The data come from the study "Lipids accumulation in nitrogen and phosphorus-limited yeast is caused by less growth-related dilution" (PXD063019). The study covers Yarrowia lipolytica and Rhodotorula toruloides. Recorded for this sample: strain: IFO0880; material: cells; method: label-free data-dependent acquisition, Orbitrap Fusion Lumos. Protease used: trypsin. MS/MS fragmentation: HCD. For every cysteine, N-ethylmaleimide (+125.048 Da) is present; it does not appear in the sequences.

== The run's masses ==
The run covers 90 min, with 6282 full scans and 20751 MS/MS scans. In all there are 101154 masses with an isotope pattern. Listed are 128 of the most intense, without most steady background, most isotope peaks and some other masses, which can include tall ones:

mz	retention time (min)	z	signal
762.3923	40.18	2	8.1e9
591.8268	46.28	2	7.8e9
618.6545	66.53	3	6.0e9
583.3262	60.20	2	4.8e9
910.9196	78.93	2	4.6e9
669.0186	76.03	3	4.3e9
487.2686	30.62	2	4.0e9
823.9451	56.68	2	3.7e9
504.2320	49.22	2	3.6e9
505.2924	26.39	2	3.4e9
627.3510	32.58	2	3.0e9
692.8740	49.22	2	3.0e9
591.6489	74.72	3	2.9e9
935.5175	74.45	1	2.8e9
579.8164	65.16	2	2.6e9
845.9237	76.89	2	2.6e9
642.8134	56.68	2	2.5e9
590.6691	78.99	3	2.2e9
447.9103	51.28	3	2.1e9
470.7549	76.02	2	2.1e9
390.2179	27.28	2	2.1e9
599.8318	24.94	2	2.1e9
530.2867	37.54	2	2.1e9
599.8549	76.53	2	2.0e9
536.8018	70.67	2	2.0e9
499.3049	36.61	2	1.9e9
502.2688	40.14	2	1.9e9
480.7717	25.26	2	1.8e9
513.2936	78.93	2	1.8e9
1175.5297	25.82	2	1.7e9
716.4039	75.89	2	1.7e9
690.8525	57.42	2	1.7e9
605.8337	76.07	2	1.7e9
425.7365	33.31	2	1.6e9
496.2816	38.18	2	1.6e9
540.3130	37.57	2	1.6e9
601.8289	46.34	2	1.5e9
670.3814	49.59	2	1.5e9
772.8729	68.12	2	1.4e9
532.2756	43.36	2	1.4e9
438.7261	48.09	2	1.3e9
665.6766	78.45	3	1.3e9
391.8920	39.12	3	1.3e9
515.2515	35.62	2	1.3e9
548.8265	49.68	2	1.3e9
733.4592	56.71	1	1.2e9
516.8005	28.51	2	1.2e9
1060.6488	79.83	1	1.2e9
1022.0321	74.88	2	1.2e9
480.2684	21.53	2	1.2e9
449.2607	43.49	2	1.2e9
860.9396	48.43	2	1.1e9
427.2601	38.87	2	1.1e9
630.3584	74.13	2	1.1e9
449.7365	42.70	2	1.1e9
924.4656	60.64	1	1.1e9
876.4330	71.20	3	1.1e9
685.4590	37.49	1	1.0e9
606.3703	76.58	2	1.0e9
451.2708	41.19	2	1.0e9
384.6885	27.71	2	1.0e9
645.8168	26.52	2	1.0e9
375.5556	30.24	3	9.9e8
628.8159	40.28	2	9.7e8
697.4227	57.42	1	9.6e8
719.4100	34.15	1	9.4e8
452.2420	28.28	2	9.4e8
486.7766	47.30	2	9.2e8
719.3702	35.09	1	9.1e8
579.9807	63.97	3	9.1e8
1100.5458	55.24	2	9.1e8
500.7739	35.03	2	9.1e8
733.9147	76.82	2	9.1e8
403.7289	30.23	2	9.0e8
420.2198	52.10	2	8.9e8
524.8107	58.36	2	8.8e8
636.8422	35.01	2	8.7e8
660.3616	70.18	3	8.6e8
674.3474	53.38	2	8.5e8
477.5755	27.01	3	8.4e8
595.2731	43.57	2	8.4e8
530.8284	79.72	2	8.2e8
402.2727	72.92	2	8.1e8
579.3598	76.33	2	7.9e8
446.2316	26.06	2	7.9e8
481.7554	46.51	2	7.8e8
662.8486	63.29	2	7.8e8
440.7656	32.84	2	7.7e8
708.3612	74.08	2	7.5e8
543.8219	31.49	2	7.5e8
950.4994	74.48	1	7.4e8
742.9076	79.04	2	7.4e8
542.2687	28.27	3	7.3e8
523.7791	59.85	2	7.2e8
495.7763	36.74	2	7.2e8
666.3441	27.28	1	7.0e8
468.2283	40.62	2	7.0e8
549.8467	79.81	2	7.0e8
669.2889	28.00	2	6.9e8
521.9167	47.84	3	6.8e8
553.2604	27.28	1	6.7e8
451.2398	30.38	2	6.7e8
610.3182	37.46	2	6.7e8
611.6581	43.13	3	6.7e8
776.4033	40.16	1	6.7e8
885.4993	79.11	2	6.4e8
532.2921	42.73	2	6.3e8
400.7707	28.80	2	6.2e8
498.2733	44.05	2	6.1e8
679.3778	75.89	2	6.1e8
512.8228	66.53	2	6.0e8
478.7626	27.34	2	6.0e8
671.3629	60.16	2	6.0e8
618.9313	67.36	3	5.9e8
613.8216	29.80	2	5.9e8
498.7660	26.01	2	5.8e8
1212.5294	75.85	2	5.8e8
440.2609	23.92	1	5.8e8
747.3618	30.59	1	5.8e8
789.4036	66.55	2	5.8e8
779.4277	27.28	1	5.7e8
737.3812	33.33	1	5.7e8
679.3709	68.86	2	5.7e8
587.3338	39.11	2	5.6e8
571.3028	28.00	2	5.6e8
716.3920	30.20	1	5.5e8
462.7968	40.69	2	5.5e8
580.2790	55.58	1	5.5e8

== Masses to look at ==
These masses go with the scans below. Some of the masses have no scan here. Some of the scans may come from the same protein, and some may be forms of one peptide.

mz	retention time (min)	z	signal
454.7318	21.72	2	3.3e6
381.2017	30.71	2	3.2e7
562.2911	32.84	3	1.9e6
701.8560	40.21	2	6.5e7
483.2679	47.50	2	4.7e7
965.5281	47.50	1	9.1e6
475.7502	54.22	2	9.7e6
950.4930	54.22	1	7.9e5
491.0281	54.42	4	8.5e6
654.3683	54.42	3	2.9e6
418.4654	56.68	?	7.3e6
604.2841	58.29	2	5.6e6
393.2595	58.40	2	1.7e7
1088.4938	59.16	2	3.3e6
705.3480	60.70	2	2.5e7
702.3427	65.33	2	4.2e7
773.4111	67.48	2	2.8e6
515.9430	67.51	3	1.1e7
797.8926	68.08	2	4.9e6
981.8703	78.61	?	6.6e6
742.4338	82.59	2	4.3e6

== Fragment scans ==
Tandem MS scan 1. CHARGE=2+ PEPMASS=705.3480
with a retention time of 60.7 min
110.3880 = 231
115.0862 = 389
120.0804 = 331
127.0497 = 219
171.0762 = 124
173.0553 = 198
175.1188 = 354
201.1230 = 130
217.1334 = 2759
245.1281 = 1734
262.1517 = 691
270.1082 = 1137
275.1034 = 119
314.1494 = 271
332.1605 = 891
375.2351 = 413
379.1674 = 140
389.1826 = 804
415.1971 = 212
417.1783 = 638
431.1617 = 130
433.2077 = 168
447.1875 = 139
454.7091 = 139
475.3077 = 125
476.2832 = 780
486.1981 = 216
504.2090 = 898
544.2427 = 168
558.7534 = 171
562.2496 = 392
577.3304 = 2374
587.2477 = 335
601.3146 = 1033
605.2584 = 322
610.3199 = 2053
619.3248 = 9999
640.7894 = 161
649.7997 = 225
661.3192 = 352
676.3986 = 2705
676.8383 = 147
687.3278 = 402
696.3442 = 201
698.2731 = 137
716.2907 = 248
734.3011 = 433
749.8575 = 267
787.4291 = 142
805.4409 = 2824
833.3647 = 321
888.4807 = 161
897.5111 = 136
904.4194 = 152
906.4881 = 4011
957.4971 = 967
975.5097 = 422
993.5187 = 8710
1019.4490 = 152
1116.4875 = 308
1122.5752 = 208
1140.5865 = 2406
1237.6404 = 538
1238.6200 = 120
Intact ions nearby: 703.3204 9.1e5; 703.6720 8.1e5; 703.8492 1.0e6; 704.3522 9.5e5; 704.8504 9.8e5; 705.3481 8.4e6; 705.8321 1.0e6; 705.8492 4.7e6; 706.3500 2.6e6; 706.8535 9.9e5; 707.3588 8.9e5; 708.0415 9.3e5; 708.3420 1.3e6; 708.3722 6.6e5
Leading candidate: GDPFSTEVTTLSR [0.99]
Explained peaks:
120.0804  imm F
173.0553  b2
175.1188  y1
201.1230  int VT
217.1334  int PF-CO
245.1281  int PF
262.1517  y2
270.1082  b3
314.1494  int PFS-H2O
332.1605  int PFS
375.2351  y3
389.1826  a4
417.1783  b4
433.2077  int PFST
447.1875  int DPFS
476.2832  y4
486.1981  b5-H2O
504.2090  b5
562.2496  int PFSTE
577.3304  y5
587.2477  b6-H2O
605.2584  b6
610.3199  y11-H2O^2
619.3248  y11^2
661.3192  int PFSTEV
676.3986  y6
676.8383  y12^2
696.3442  prec-H2O^2
716.2907  b7-H2O
734.3011  b7
787.4291  y7-H2O
805.4409  y7
833.3647  b8
888.4807  y8-H2O
906.4881  y8
975.5097  y9-H2O
993.5187  y9
1122.5752  y10-H2O
1140.5865  y10
1237.6404  y11

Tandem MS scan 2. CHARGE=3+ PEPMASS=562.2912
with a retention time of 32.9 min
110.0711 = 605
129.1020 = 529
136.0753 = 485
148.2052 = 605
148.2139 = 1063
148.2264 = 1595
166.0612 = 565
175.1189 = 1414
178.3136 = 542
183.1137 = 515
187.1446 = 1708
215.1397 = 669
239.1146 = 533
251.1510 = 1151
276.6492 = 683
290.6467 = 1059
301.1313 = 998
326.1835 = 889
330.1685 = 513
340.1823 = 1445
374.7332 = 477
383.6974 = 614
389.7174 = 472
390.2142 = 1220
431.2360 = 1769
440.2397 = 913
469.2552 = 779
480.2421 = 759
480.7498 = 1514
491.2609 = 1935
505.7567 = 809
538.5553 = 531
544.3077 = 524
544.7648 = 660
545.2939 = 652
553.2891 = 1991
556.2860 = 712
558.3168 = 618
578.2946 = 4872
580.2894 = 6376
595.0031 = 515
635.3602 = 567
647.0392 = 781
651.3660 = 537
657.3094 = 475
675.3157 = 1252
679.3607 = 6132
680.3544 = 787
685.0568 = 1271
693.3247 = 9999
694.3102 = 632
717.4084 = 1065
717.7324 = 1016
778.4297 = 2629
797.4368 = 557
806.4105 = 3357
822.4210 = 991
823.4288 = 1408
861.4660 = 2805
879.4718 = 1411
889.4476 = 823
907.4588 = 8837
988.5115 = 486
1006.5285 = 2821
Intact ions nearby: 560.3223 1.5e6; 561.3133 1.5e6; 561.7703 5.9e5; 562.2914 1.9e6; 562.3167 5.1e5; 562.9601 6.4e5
Leading candidate: IHSNQVVTLDSTSQR [0.99]
Explained peaks:
110.0711  imm H
175.1189  y1
187.1446  int TL-CO
215.1397  int TL
251.1510  b2
290.6467  b5^2
330.1685  int TLD
340.1823  b6^2
389.7174  b7^2
390.2142  y3
431.2360  b8-H2O^2
440.2397  b8^2
491.2609  y4
545.2939  b10-H2O^2
556.2860  prec-H2O^3
578.2946  y5
580.2894  b5
651.3660  a6
675.3157  y6-H2O
679.3607  b6
693.3247  y6
778.4297  b7
806.4105  y7
861.4660  b8-H2O
879.4718  b8
889.4476  y8-H2O
907.4588  y8
988.5115  y9-H2O
1006.5285  y9

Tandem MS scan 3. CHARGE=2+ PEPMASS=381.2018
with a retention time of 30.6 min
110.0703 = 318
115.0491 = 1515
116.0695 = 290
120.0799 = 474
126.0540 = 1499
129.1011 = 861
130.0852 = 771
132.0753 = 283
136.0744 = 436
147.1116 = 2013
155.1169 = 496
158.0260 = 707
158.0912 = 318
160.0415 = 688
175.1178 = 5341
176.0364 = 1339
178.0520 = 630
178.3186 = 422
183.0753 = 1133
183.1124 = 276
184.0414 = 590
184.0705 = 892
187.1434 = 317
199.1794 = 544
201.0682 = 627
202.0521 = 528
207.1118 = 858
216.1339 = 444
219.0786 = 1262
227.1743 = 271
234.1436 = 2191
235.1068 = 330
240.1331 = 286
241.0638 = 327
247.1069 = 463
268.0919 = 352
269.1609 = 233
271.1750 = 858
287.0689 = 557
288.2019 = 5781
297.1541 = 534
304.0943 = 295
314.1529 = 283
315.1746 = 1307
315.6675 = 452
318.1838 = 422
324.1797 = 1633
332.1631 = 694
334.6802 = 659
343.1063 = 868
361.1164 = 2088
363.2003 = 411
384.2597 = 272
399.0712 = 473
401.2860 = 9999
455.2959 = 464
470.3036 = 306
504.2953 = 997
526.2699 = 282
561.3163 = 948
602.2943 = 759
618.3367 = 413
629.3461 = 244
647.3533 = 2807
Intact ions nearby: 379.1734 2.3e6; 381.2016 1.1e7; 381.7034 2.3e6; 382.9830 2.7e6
Leading candidate: GGMDLLR [0.75]
Explained peaks:
115.0491  b2
158.0912  y1-NH3
175.1178  y1
199.1794  int LL-CO
227.1743  int LL
271.1750  y2-NH3
288.2019  y2
304.0943  int GMD
315.1746  y5-H2O^2
315.6675  y5-NH3^2
324.1797  y5^2
343.1063  b4-H2O
361.1164  b4
384.2597  y3-NH3
401.2860  y3
629.3461  y5-H2O
647.3533  y5

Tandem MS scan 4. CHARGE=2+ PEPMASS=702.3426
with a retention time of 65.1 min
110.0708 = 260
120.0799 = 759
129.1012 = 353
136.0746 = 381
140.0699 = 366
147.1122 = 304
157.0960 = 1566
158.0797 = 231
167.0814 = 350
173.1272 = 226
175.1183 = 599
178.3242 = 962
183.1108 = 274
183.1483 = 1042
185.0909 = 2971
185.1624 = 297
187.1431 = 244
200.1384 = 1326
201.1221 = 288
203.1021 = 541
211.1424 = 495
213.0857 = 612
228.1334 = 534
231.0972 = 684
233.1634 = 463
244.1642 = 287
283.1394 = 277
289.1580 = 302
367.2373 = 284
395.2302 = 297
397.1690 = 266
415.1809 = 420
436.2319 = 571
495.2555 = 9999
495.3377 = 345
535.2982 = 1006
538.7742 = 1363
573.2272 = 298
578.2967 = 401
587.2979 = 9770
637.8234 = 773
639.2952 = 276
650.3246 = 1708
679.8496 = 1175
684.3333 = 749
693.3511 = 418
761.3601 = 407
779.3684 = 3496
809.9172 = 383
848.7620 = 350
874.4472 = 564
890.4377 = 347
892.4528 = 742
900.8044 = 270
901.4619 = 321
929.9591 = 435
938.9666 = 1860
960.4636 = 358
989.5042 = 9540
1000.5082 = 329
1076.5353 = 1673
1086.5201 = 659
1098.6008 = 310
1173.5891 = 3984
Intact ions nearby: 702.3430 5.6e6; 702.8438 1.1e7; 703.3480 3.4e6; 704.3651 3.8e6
Leading candidate: ETPSPIEDVFNR [0.65] / ETPSPLEDVFNR [0.35]
These differ only by I and L, which have the same mass.
Explained peaks for the first candidate:
120.0799  imm F
157.0960  int PS-CO
167.0814  int PS-H2O
175.1183  y1
183.1483  int PI-CO
185.0909  int PS
203.1021  a2
211.1424  int PI
213.0857  b2-H2O
231.0972  b2
289.1580  y2
395.2302  int PSPI
397.1690  b4-H2O
415.1809  b4
436.2319  y3
495.2555  y8^2
535.2982  y4
538.7742  y9^2
578.2967  y10-H2O^2
587.2979  y10^2
637.8234  y11^2
639.2952  int PSPIED
650.3246  y5
761.3601  y6-H2O
779.3684  y6
874.4472  y7-H2O
892.4528  y7
989.5042  y8
1076.5353  y9
1173.5891  y10

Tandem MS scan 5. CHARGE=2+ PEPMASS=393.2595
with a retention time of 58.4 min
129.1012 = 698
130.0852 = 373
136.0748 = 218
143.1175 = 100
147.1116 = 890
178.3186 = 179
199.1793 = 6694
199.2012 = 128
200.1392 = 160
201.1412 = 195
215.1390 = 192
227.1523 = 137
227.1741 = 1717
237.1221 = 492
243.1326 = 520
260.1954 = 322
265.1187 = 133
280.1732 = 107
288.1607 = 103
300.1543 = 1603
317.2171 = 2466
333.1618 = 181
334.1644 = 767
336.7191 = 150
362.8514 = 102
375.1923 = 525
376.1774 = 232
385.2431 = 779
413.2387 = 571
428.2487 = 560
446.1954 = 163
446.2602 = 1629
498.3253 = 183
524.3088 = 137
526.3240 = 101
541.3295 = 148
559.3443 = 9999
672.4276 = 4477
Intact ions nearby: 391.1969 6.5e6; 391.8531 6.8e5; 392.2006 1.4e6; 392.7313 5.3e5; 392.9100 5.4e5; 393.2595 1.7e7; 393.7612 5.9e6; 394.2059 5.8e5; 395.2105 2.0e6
Leading candidate: LLLEGLK [0.99]
Explained peaks:
129.1012  y1-H2O
130.0852  y1-NH3
147.1116  y1
199.1793  a2
215.1390  int LE-CO
227.1741  b2
243.1326  int LE
260.1954  y2
280.1732  y5^2
300.1543  int LEG
317.2171  y3
336.7191  y6^2
413.2387  int LLEG
428.2487  y4-H2O
446.2602  y4
498.3253  a5
526.3240  b5
541.3295  y5-H2O
559.3443  y5
672.4276  y6

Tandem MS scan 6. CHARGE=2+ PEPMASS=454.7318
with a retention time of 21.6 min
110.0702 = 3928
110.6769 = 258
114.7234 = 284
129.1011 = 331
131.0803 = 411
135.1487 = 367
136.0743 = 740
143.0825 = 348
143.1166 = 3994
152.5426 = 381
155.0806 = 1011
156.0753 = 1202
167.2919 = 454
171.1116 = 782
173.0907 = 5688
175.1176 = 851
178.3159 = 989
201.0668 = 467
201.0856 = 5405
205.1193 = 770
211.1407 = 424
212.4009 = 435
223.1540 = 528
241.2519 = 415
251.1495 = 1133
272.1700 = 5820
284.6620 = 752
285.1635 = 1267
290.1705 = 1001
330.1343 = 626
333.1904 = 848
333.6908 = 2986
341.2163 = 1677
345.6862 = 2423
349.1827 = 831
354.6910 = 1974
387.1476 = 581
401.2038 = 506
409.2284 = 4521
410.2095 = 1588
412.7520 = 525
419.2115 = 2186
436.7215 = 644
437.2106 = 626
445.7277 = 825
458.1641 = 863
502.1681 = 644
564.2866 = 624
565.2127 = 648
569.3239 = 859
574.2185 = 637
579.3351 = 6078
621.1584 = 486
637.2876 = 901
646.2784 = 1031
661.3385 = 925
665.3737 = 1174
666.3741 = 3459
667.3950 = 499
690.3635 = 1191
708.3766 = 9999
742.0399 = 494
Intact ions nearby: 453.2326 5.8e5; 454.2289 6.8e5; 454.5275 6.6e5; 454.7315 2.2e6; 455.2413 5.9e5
Leading candidate: AEEGIHPR [0.99]
Explained peaks:
110.0702  imm H
143.1166  int GI-CO
171.1116  int GI
173.0907  a2
175.1176  y1
201.0856  b2
223.1540  int IH-CO
251.1495  int IH
272.1700  y2
290.1705  y5^2
345.6862  y6-H2O^2
354.6910  y6^2
387.1476  b4
409.2284  y3
410.2095  y7-H2O^2
419.2115  y7^2
437.2106  int EGIH
445.7277  prec-H2O^2
579.3351  y5
637.2876  b6
690.3635  y6-H2O
708.3766  y6

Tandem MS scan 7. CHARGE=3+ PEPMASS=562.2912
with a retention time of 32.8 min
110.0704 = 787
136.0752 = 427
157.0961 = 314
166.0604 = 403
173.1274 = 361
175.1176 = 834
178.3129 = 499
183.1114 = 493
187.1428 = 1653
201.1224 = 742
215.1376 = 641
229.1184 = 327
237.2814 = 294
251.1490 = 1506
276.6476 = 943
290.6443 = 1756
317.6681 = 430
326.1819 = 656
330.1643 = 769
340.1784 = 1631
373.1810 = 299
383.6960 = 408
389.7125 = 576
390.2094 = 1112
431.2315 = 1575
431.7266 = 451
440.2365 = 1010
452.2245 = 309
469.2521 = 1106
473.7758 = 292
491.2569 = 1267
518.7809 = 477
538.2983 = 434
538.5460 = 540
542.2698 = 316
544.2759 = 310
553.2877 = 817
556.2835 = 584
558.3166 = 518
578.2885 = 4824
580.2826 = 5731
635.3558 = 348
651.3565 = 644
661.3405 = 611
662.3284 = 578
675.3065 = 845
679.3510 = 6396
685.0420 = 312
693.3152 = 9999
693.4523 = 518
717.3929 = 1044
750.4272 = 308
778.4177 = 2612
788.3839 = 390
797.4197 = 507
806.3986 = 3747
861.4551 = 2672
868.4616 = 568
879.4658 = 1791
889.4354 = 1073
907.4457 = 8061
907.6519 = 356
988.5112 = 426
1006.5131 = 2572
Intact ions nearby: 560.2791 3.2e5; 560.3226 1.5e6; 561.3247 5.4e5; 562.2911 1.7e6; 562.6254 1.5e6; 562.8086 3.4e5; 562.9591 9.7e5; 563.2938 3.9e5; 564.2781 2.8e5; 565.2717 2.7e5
The same precursor as scan 2 and at about the same time. The peaks in common include that scan's y1, y3, y4, y5, y6, y7, y8 and y9.
Leading candidate: IHSNQVVTLDSTSQR [0.99]
Explained peaks:
110.0704  imm H
173.1274  int VT-CO
175.1176  y1
183.1114  int VT-H2O
187.1428  int TL-CO
201.1224  int VT
215.1376  int TL
229.1184  int LD
251.1490  b2
290.6443  b5^2
330.1643  int TLD
340.1784  b6^2
373.1810  y3-NH3
389.7125  b7^2
390.2094  y3
431.2315  b8-H2O^2
431.7266  b8-NH3^2
440.2365  b8^2
452.2245  b4
491.2569  y4
556.2835  prec-H2O^3
578.2885  y5
580.2826  b5
651.3565  a6
661.3405  b6-H2O
662.3284  b6-NH3
675.3065  y6-H2O
679.3510  b6
693.3152  y6
750.4272  a7
778.4177  b7
788.3839  y7-H2O
806.3986  y7
861.4551  b8-H2O
879.4658  b8
889.4354  y8-H2O
907.4457  y8
988.5112  y9-H2O
1006.5131  y9

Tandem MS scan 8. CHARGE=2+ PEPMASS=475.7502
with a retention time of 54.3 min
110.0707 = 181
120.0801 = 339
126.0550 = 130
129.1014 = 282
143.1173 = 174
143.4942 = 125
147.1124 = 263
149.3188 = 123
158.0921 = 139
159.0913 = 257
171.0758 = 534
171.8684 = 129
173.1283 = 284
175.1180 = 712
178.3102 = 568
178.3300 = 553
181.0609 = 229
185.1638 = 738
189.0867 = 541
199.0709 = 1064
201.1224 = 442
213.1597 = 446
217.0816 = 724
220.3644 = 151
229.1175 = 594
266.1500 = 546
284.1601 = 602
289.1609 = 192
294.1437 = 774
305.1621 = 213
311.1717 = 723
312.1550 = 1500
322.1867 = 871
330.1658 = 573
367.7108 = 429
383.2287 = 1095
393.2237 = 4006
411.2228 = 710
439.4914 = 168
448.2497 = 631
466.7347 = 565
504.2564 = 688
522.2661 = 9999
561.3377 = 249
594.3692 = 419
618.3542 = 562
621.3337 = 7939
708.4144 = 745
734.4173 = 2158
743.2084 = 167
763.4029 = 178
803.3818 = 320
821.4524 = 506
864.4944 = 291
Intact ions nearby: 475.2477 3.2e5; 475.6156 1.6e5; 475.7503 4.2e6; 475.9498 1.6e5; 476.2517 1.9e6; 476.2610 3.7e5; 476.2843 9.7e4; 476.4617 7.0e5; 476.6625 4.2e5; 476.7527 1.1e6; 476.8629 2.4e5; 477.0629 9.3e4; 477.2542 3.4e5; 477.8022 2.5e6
Leading candidate: ESIVEAFR [0.99]
Explained peaks:
120.0801  imm F
158.0921  y1-NH3
173.1283  int SI-CO
175.1180  y1
185.1638  int IV-CO
189.0867  a2
199.0709  b2-H2O
201.1224  int SI
213.1597  int IV
217.0816  b2
229.1175  int VE
305.1621  y2-NH3
311.1717  y5^2
312.1550  b3-H2O
322.1867  y2
330.1658  b3
367.7108  y6^2
393.2237  y3
504.2564  y4-H2O
522.2661  y4
621.3337  y5
734.4173  y6
821.4524  y7

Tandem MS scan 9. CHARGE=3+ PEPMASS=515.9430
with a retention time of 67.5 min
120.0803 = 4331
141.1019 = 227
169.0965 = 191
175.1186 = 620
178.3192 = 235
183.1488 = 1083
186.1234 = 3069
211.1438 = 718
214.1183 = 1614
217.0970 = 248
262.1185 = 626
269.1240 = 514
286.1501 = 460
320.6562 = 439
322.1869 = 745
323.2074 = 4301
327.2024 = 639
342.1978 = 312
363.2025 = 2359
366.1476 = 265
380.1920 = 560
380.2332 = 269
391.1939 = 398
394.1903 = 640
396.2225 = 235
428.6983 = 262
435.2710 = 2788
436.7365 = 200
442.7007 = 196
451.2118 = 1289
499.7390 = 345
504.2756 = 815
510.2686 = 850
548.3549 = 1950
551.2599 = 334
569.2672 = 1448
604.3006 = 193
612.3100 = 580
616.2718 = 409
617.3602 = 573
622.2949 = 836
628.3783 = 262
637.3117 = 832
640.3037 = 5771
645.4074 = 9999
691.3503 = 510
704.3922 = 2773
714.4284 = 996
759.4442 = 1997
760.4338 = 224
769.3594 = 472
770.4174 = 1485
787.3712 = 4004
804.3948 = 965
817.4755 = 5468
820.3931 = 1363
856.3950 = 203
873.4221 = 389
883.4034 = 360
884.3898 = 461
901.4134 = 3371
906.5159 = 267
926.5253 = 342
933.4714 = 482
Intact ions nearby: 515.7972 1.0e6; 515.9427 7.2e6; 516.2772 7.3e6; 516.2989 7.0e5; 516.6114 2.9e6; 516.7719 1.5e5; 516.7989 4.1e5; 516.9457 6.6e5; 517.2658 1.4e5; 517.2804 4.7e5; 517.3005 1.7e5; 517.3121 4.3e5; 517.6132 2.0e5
Leading candidate: ERPGEAFNPLLFR [0.99]
Explained peaks:
120.0803  imm F
175.1186  y1
183.1488  int PL-CO
211.1438  int PL
262.1185  int FN
269.1240  b2-NH3
286.1501  b2
320.6562  b6^2
322.1869  y2
323.2074  y5^2
380.2332  y6^2
394.1903  b7^2
435.2710  y3
442.7007  b8-NH3^2
451.2118  b8^2
499.7390  b9^2
510.2686  prec-NH3^3
548.3549  y4
551.2599  b5-H2O
569.2672  b5
612.3100  a6
616.2718  int PGEAFN
622.2949  b6-H2O
628.3783  y5-NH3
640.3037  b6
645.4074  y5
759.4442  y6
769.3594  b7-H2O
787.3712  b7
873.4221  a8
883.4034  b8-H2O
884.3898  b8-NH3
901.4134  b8
906.5159  y7
Looks chimeric with: NVLSILSER [z=2] - b2 214.1183, b3 327.2024, y3 391.1939, y4 504.2756, y5 617.3602, y6 704.3922, y7 817.4755

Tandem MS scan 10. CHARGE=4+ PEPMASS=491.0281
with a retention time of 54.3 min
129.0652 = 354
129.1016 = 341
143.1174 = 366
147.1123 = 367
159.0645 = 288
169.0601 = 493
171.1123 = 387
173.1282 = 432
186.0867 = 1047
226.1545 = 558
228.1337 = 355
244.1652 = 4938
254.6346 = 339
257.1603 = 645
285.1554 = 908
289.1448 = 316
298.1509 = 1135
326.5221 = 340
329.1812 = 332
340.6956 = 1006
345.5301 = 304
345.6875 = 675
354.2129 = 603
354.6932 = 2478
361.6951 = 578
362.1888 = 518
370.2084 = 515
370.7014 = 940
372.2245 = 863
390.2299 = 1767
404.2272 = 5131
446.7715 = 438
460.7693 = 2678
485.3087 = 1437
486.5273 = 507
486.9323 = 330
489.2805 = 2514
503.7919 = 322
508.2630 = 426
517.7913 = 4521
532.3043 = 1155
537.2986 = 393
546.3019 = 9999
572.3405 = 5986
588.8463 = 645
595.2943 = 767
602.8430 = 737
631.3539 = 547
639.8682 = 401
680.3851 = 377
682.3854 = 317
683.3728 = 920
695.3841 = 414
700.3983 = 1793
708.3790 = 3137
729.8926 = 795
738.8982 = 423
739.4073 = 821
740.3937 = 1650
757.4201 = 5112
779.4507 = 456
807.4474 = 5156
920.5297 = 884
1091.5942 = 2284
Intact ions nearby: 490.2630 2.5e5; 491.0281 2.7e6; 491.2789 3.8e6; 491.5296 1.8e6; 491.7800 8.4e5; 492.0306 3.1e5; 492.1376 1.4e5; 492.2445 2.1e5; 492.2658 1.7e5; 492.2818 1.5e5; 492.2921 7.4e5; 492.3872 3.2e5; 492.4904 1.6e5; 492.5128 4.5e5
Leading candidate: RVHDSLVLGGGLGQSLQPK [0.99]
Explained peaks:
129.1016  y1-H2O
143.1174  int LG-CO
147.1123  y1
171.1123  int LG
186.0867  int GQ
226.1545  y2-H2O
228.1337  int LGG
244.1652  y2
254.6346  b4^2
285.1554  int LGGG
289.1448  b5-H2O^2
298.1509  b5^2
326.5221  b9^3
329.1812  int QSL
345.5301  b10^3
345.6875  b6-H2O^2
354.2129  y3-H2O
354.6932  b6^2
370.2084  y7-H2O^2
370.7014  y7-NH3^2
372.2245  y3
404.2272  b7^2
460.7693  b8^2
485.3087  y4
486.5273  prec-H2O^4
489.2805  b9^2
508.2630  b4
517.7913  b10^2
537.2986  b11-H2O^2
546.3019  b11^2
572.3405  y5
595.2943  b5
602.8430  b12^2
631.3539  b13^2
680.3851  a6
682.3854  y6-H2O
683.3728  y6-NH3
695.3841  b14^2
700.3983  y6
708.3790  b6
729.8926  b15-H2O^2
738.8982  b15^2
739.4073  y7-H2O
740.3937  y7-NH3
757.4201  y7
779.4507  a7
807.4474  b7
920.5297  b8
1091.5942  b11

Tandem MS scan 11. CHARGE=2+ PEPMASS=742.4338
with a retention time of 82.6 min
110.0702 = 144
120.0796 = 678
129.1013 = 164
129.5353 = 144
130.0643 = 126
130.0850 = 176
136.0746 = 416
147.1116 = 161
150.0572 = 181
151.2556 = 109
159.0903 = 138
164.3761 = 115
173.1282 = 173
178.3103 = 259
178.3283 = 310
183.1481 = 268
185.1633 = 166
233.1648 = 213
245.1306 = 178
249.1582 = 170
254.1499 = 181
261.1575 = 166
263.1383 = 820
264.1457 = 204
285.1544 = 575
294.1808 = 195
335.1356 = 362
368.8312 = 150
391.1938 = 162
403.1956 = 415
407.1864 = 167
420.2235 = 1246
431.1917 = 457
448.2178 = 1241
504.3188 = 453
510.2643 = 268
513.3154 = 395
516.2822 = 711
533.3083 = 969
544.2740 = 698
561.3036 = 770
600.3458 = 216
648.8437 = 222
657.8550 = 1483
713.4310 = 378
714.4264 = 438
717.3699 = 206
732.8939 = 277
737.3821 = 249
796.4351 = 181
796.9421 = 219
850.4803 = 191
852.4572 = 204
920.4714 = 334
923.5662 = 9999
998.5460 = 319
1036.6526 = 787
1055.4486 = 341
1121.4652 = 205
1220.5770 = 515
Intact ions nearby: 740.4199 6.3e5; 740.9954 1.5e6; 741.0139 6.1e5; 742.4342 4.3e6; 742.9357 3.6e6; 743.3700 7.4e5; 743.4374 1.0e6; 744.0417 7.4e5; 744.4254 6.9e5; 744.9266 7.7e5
Leading candidate: LGNYIPILSPLQR [0.99]
Explained peaks:
136.0746  imm Y
285.1544  b3
335.1356  int GNY
420.2235  a4
431.1917  b4-NH3
448.2178  b4
513.3154  y4
533.3083  a5
544.2740  b5-NH3
561.3036  b5
600.3458  y5
713.4310  y6
923.5662  y8
1036.6526  y9

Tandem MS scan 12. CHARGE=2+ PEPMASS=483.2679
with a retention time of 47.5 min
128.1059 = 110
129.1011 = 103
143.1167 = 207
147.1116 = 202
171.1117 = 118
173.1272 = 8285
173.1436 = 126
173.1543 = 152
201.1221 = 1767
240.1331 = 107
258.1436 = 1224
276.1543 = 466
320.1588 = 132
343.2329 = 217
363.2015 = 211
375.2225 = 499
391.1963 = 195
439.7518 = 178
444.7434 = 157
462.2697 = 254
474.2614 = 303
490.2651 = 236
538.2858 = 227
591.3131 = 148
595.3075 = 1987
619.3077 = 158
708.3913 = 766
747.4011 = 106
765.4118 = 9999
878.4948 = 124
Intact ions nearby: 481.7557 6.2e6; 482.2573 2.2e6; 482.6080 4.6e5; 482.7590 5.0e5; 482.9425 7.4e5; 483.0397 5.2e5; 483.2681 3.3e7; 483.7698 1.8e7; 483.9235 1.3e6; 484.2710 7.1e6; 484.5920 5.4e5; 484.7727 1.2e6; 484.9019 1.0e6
Leading candidate: SLGLGYVEK [0.99]
Explained peaks:
129.1011  y1-H2O
143.1167  int LG-CO
147.1116  y1
171.1117  int LG
173.1272  a2
201.1221  b2
240.1331  b3-H2O
258.1436  b3
276.1543  y2
320.1588  int GYV
375.2225  y3
391.1963  int GLGY
439.7518  y8^2
474.2614  prec-H2O^2
538.2858  y4
591.3131  b6
595.3075  y5
708.3913  y6
747.4011  y7-H2O
765.4118  y7
878.4948  y8

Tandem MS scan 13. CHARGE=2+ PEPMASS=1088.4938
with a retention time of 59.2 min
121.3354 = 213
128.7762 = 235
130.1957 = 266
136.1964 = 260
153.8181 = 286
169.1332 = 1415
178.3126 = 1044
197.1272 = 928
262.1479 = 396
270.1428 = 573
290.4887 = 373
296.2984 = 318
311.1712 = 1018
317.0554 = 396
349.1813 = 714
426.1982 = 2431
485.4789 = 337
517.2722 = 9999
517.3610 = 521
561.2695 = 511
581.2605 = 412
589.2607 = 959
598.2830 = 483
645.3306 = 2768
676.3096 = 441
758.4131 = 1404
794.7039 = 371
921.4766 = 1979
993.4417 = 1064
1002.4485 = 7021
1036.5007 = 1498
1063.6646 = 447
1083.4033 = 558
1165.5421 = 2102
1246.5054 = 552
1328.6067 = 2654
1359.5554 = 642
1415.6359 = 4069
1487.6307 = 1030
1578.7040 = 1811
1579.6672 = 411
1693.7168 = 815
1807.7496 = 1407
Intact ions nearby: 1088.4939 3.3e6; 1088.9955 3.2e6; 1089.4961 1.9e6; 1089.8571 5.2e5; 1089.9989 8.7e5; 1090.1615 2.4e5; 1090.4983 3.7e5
Leading candidate: TAPVNDYSYEDYLQPASSR [0.99]
Explained peaks:
169.1332  int PV-CO
197.1272  int PV
262.1479  y2
270.1428  b3
311.1712  int PVN
349.1813  y3
426.1982  int PVND
517.2722  y5
581.2605  b6-NH3
589.2607  int PVNDY
598.2830  b6
645.3306  y6
758.4131  y7
921.4766  y8
993.4417  b9-H2O
1002.4485  y17^2
1036.5007  y9
1165.5421  y10
1328.6067  y11
1415.6359  y12
1578.7040  y13
1693.7168  y14
1807.7496  y15

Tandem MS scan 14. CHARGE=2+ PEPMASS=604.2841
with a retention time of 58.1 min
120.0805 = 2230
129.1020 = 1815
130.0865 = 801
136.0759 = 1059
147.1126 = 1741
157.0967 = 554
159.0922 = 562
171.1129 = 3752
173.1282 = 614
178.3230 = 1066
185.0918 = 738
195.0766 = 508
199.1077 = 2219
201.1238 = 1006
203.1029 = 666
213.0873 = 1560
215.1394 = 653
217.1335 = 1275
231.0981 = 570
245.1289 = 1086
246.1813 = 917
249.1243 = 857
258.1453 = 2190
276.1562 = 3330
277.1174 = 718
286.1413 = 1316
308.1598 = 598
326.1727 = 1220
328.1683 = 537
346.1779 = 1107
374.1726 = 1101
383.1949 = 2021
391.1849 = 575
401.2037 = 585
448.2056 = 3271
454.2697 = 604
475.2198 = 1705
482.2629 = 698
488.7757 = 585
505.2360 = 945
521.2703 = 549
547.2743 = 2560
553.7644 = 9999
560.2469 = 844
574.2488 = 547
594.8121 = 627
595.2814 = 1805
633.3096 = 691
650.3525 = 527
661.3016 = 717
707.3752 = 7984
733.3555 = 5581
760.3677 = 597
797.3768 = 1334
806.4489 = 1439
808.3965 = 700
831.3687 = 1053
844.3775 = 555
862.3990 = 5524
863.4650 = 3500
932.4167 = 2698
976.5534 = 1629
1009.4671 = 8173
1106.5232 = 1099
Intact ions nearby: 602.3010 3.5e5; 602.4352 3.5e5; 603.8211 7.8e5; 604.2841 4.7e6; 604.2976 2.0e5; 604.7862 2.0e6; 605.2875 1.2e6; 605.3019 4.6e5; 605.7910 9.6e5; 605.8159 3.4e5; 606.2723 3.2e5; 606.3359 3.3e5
Leading candidate: TPFEWVGDEK [0.99]
Explained peaks:
120.0805  imm F
129.1020  y1-H2O
130.0865  y1-NH3
147.1126  y1
157.0967  int VG
159.0922  imm W
171.1129  a2
199.1077  b2
217.1335  int PF-CO
245.1289  int PF
249.1243  int FE-CO
258.1453  y2-H2O
276.1562  y2
277.1174  int FE
328.1683  b3-H2O
346.1779  b3
374.1726  int PFE
391.1849  y3
448.2056  y4
475.2198  b4
505.2360  y8^2
547.2743  y5
553.7644  y9^2
595.2814  prec-H2O^2
633.3096  a5
661.3016  b5
733.3555  y6
760.3677  b6
844.3775  y7-H2O
862.3990  y7
932.4167  b8
1009.4671  y8
1106.5232  y9

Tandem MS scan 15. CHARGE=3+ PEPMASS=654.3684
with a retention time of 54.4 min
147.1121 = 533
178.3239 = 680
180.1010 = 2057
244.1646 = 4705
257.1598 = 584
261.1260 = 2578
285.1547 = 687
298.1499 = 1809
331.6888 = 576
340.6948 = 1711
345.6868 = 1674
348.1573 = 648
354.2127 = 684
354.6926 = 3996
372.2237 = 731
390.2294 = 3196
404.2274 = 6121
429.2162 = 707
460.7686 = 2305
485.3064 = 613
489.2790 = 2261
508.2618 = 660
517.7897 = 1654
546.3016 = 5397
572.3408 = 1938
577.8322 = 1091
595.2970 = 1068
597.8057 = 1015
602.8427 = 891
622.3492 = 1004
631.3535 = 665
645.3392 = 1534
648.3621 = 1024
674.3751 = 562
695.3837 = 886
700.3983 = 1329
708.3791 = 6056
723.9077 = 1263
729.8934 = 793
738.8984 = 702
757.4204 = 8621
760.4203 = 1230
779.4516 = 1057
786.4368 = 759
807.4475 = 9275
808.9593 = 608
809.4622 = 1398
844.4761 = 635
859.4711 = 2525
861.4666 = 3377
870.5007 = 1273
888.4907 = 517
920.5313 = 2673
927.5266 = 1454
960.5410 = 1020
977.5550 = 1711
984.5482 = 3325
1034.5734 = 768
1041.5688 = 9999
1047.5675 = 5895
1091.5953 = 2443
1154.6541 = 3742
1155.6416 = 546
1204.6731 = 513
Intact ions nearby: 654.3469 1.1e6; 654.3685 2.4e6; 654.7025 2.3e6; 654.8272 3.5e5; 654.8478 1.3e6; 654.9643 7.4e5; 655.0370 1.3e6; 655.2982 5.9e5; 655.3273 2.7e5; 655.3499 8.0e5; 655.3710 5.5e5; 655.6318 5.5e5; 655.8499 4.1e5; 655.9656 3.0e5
The same neutral mass as scan 10, at another charge and at about the same time. The peaks in common include scan 10's b15^2, y1, y2, y3, y4, y5, y6 and y7.
Leading candidate: RVHDSLVLGGGLGQSLQPK [0.99]
Explained peaks:
147.1121  y1
244.1646  y2
285.1547  int LGGG
298.1499  b5^2
345.6868  b6-H2O^2
354.2127  y3-H2O
354.6926  b6^2
372.2237  y3
404.2274  b7^2
460.7686  b8^2
485.3064  y4
489.2790  b9^2
508.2618  b4
517.7897  b10^2
546.3016  b11^2
572.3408  y5
577.8322  y12^2
595.2970  b5
602.8427  b12^2
622.3492  b13-H2O^2
631.3535  b13^2
648.3621  prec-H2O^3
695.3837  b14^2
700.3983  y6
708.3791  b6
729.8934  b15-H2O^2
738.8984  b15^2
757.4204  y7
779.4516  a7
786.4368  b16-H2O^2
807.4475  b7
859.4711  b17^2
870.5007  y8
920.5313  b8
927.5266  y9
977.5550  b9
984.5482  y10
1034.5734  b10
1041.5688  y11
1091.5953  b11
1154.6541  y12
1204.6731  b12

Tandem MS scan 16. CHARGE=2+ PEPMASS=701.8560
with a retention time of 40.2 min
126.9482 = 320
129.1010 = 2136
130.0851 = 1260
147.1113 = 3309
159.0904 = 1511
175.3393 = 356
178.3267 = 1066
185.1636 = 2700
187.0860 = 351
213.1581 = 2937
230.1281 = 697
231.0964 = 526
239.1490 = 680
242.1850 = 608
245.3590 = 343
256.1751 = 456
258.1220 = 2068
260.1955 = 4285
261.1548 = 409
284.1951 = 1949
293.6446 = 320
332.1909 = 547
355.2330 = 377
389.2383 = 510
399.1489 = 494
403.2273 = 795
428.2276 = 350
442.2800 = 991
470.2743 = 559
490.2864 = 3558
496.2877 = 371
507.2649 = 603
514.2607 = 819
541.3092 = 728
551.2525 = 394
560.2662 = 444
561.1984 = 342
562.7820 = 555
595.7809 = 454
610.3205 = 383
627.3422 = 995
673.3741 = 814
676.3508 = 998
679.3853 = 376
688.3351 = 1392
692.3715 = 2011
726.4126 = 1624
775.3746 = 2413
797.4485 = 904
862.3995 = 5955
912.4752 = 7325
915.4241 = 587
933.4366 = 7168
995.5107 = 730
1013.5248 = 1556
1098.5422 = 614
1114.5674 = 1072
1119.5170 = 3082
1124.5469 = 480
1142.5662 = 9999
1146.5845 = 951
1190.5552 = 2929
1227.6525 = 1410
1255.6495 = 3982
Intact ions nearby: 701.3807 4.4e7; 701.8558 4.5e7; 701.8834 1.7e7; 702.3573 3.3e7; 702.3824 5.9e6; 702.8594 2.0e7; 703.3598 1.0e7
Leading candidate: VLAWASSGNNAAGGK [0.99]
Explained peaks:
129.1010  y1-H2O
130.0851  y1-NH3
147.1113  y1
159.0904  imm W
185.1636  a2
213.1581  b2
230.1281  int AW-CO
258.1220  int AW
261.1548  y3
284.1951  b3
332.1909  y4
403.2273  y5
442.2800  a4
470.2743  b4
541.3092  b5
551.2525  y12-H2O^2
560.2662  y12^2
595.7809  y13^2
688.3351  y8
775.3746  y9
862.3995  y10
915.4241  y11-H2O
933.4366  y11
1114.5674  a12
1119.5170  y12
1124.5469  b12-H2O
1142.5662  b12
1190.5552  y13
Looks chimeric with: VREEIVADTELK [z=2] - b2 256.1751, y2 260.1955, y3 389.2383, y4 490.2864, b4 514.2607, b5 627.3422, y6 676.3508, b6 726.4126, b7 797.4485, b8 912.4752, b9 1013.5248, y10 1146.5845, b11 1255.6495

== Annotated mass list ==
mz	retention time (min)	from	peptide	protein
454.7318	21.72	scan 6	AEEGIHPR	Alpha beta-hydrolase (A0A0K3C4H6)
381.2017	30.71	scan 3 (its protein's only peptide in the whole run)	GGMDLLR (uncertain)	Uncharacterized protein (A0A511KCX8), if the peptide is right (rests on one peptide)
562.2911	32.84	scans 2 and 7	IHSNQVVTLDSTSQR	BY PROTMAP: gi|472583398|gb|EMS21041.1| biotin-[acetyl-CoA-carboxylase] ligase [Rhodosporidium toruloides NP11] gi|647401696|emb|CDR48051.1| RHTO0S16e00188g1_1 [Rhodosporidium toruloides] (A0A0K3CJR9)
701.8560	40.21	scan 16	VLAWASSGNNAAGGK	3'-5' exonuclease domain-containing protein (A0A0K3C696)
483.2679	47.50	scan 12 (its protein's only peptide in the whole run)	SLGLGYVEK	Short-chain dehydrogenase/reductase SDR family protein (A0A0K3C7Y8) (rests on one peptide)
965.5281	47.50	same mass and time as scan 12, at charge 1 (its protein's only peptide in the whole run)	SLGLGYVEK	Short-chain dehydrogenase/reductase SDR family protein (A0A0K3C7Y8) (rests on one peptide)
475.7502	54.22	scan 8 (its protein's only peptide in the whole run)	ESIVEAFR	C-3 sterol dehydrogenase (A0A0K3CH90) (rests on one peptide)
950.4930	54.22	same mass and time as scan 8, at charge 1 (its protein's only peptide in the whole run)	ESIVEAFR	C-3 sterol dehydrogenase (A0A0K3CH90) (rests on one peptide)
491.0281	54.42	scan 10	RVHDSLVLGGGLGQSLQPK	3'-5' exonuclease domain-containing protein (A0A0K3C696)
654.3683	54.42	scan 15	RVHDSLVLGGGLGQSLQPK	3'-5' exonuclease domain-containing protein (A0A0K3C696)
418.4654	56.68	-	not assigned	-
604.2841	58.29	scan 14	TPFEWVGDEK	3'-5' exonuclease domain-containing protein (A0A0K3C696)
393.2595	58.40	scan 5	LLLEGLK	DinB-like domain-containing protein (A0A0K3CI47)
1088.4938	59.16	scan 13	TAPVNDYSYEDYLQPASSR	BY PROTMAP: gi|472583398|gb|EMS21041.1| biotin-[acetyl-CoA-carboxylase] ligase [Rhodosporidium toruloides NP11] gi|647401696|emb|CDR48051.1| RHTO0S16e00188g1_1 [Rhodosporidium toruloides] (A0A0K3CJR9)
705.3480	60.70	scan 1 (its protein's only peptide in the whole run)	GDPFSTEVTTLSR	RHTO0S02e06414g1_1 (A0A061AGR0) (rests on one peptide)
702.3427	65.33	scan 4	ETPSPIEDVFNR (I or L uncertain)	3'-5' exonuclease domain-containing protein (A0A0K3C696)
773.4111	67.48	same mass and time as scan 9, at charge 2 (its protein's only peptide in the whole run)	ERPGEAFNPLLFR	Mediator of RNA polymerase II transcription subunit 6 (A0A0K3CCT0) (rests on one peptide)
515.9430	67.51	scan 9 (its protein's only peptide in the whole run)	ERPGEAFNPLLFR	Mediator of RNA polymerase II transcription subunit 6 (A0A0K3CCT0) (rests on one peptide)
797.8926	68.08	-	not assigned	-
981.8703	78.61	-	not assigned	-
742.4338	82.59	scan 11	LGNYIPILSPLQR	Alpha beta-hydrolase (A0A0K3C4H6)

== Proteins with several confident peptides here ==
- Scans 2, 7 and 13: 2 peptides of BY PROTMAP: gi|472583398|gb|EMS21041.1| biotin-[acetyl-CoA-carboxylase] ligase [Rhodosporidium toruloides NP11] gi|647401696|emb|CDR48051.1| RHTO0S16e00188g1_1 [Rhodosporidium toruloides] (FGENESH: predicted gene_9.114, A0A0K3CJR9). These scans cover residues 593-607 and 622-640 of its 667 residues.
- Scans 4, 10, 14, 15 and 16: 4 peptides of 3'-5' exonuclease domain-containing protein (FGENESH: predicted gene_2.234, A0A0K3C696). These scans cover residues 60-74, 271-280, 456-467 and 726-744 of its 966 residues.
- Scans 6 and 11: 2 peptides of Alpha beta-hydrolase (FGENESH: predicted gene_1.380, A0A0K3C4H6). These scans cover residues 210-217 and 237-249 of its 381 residues.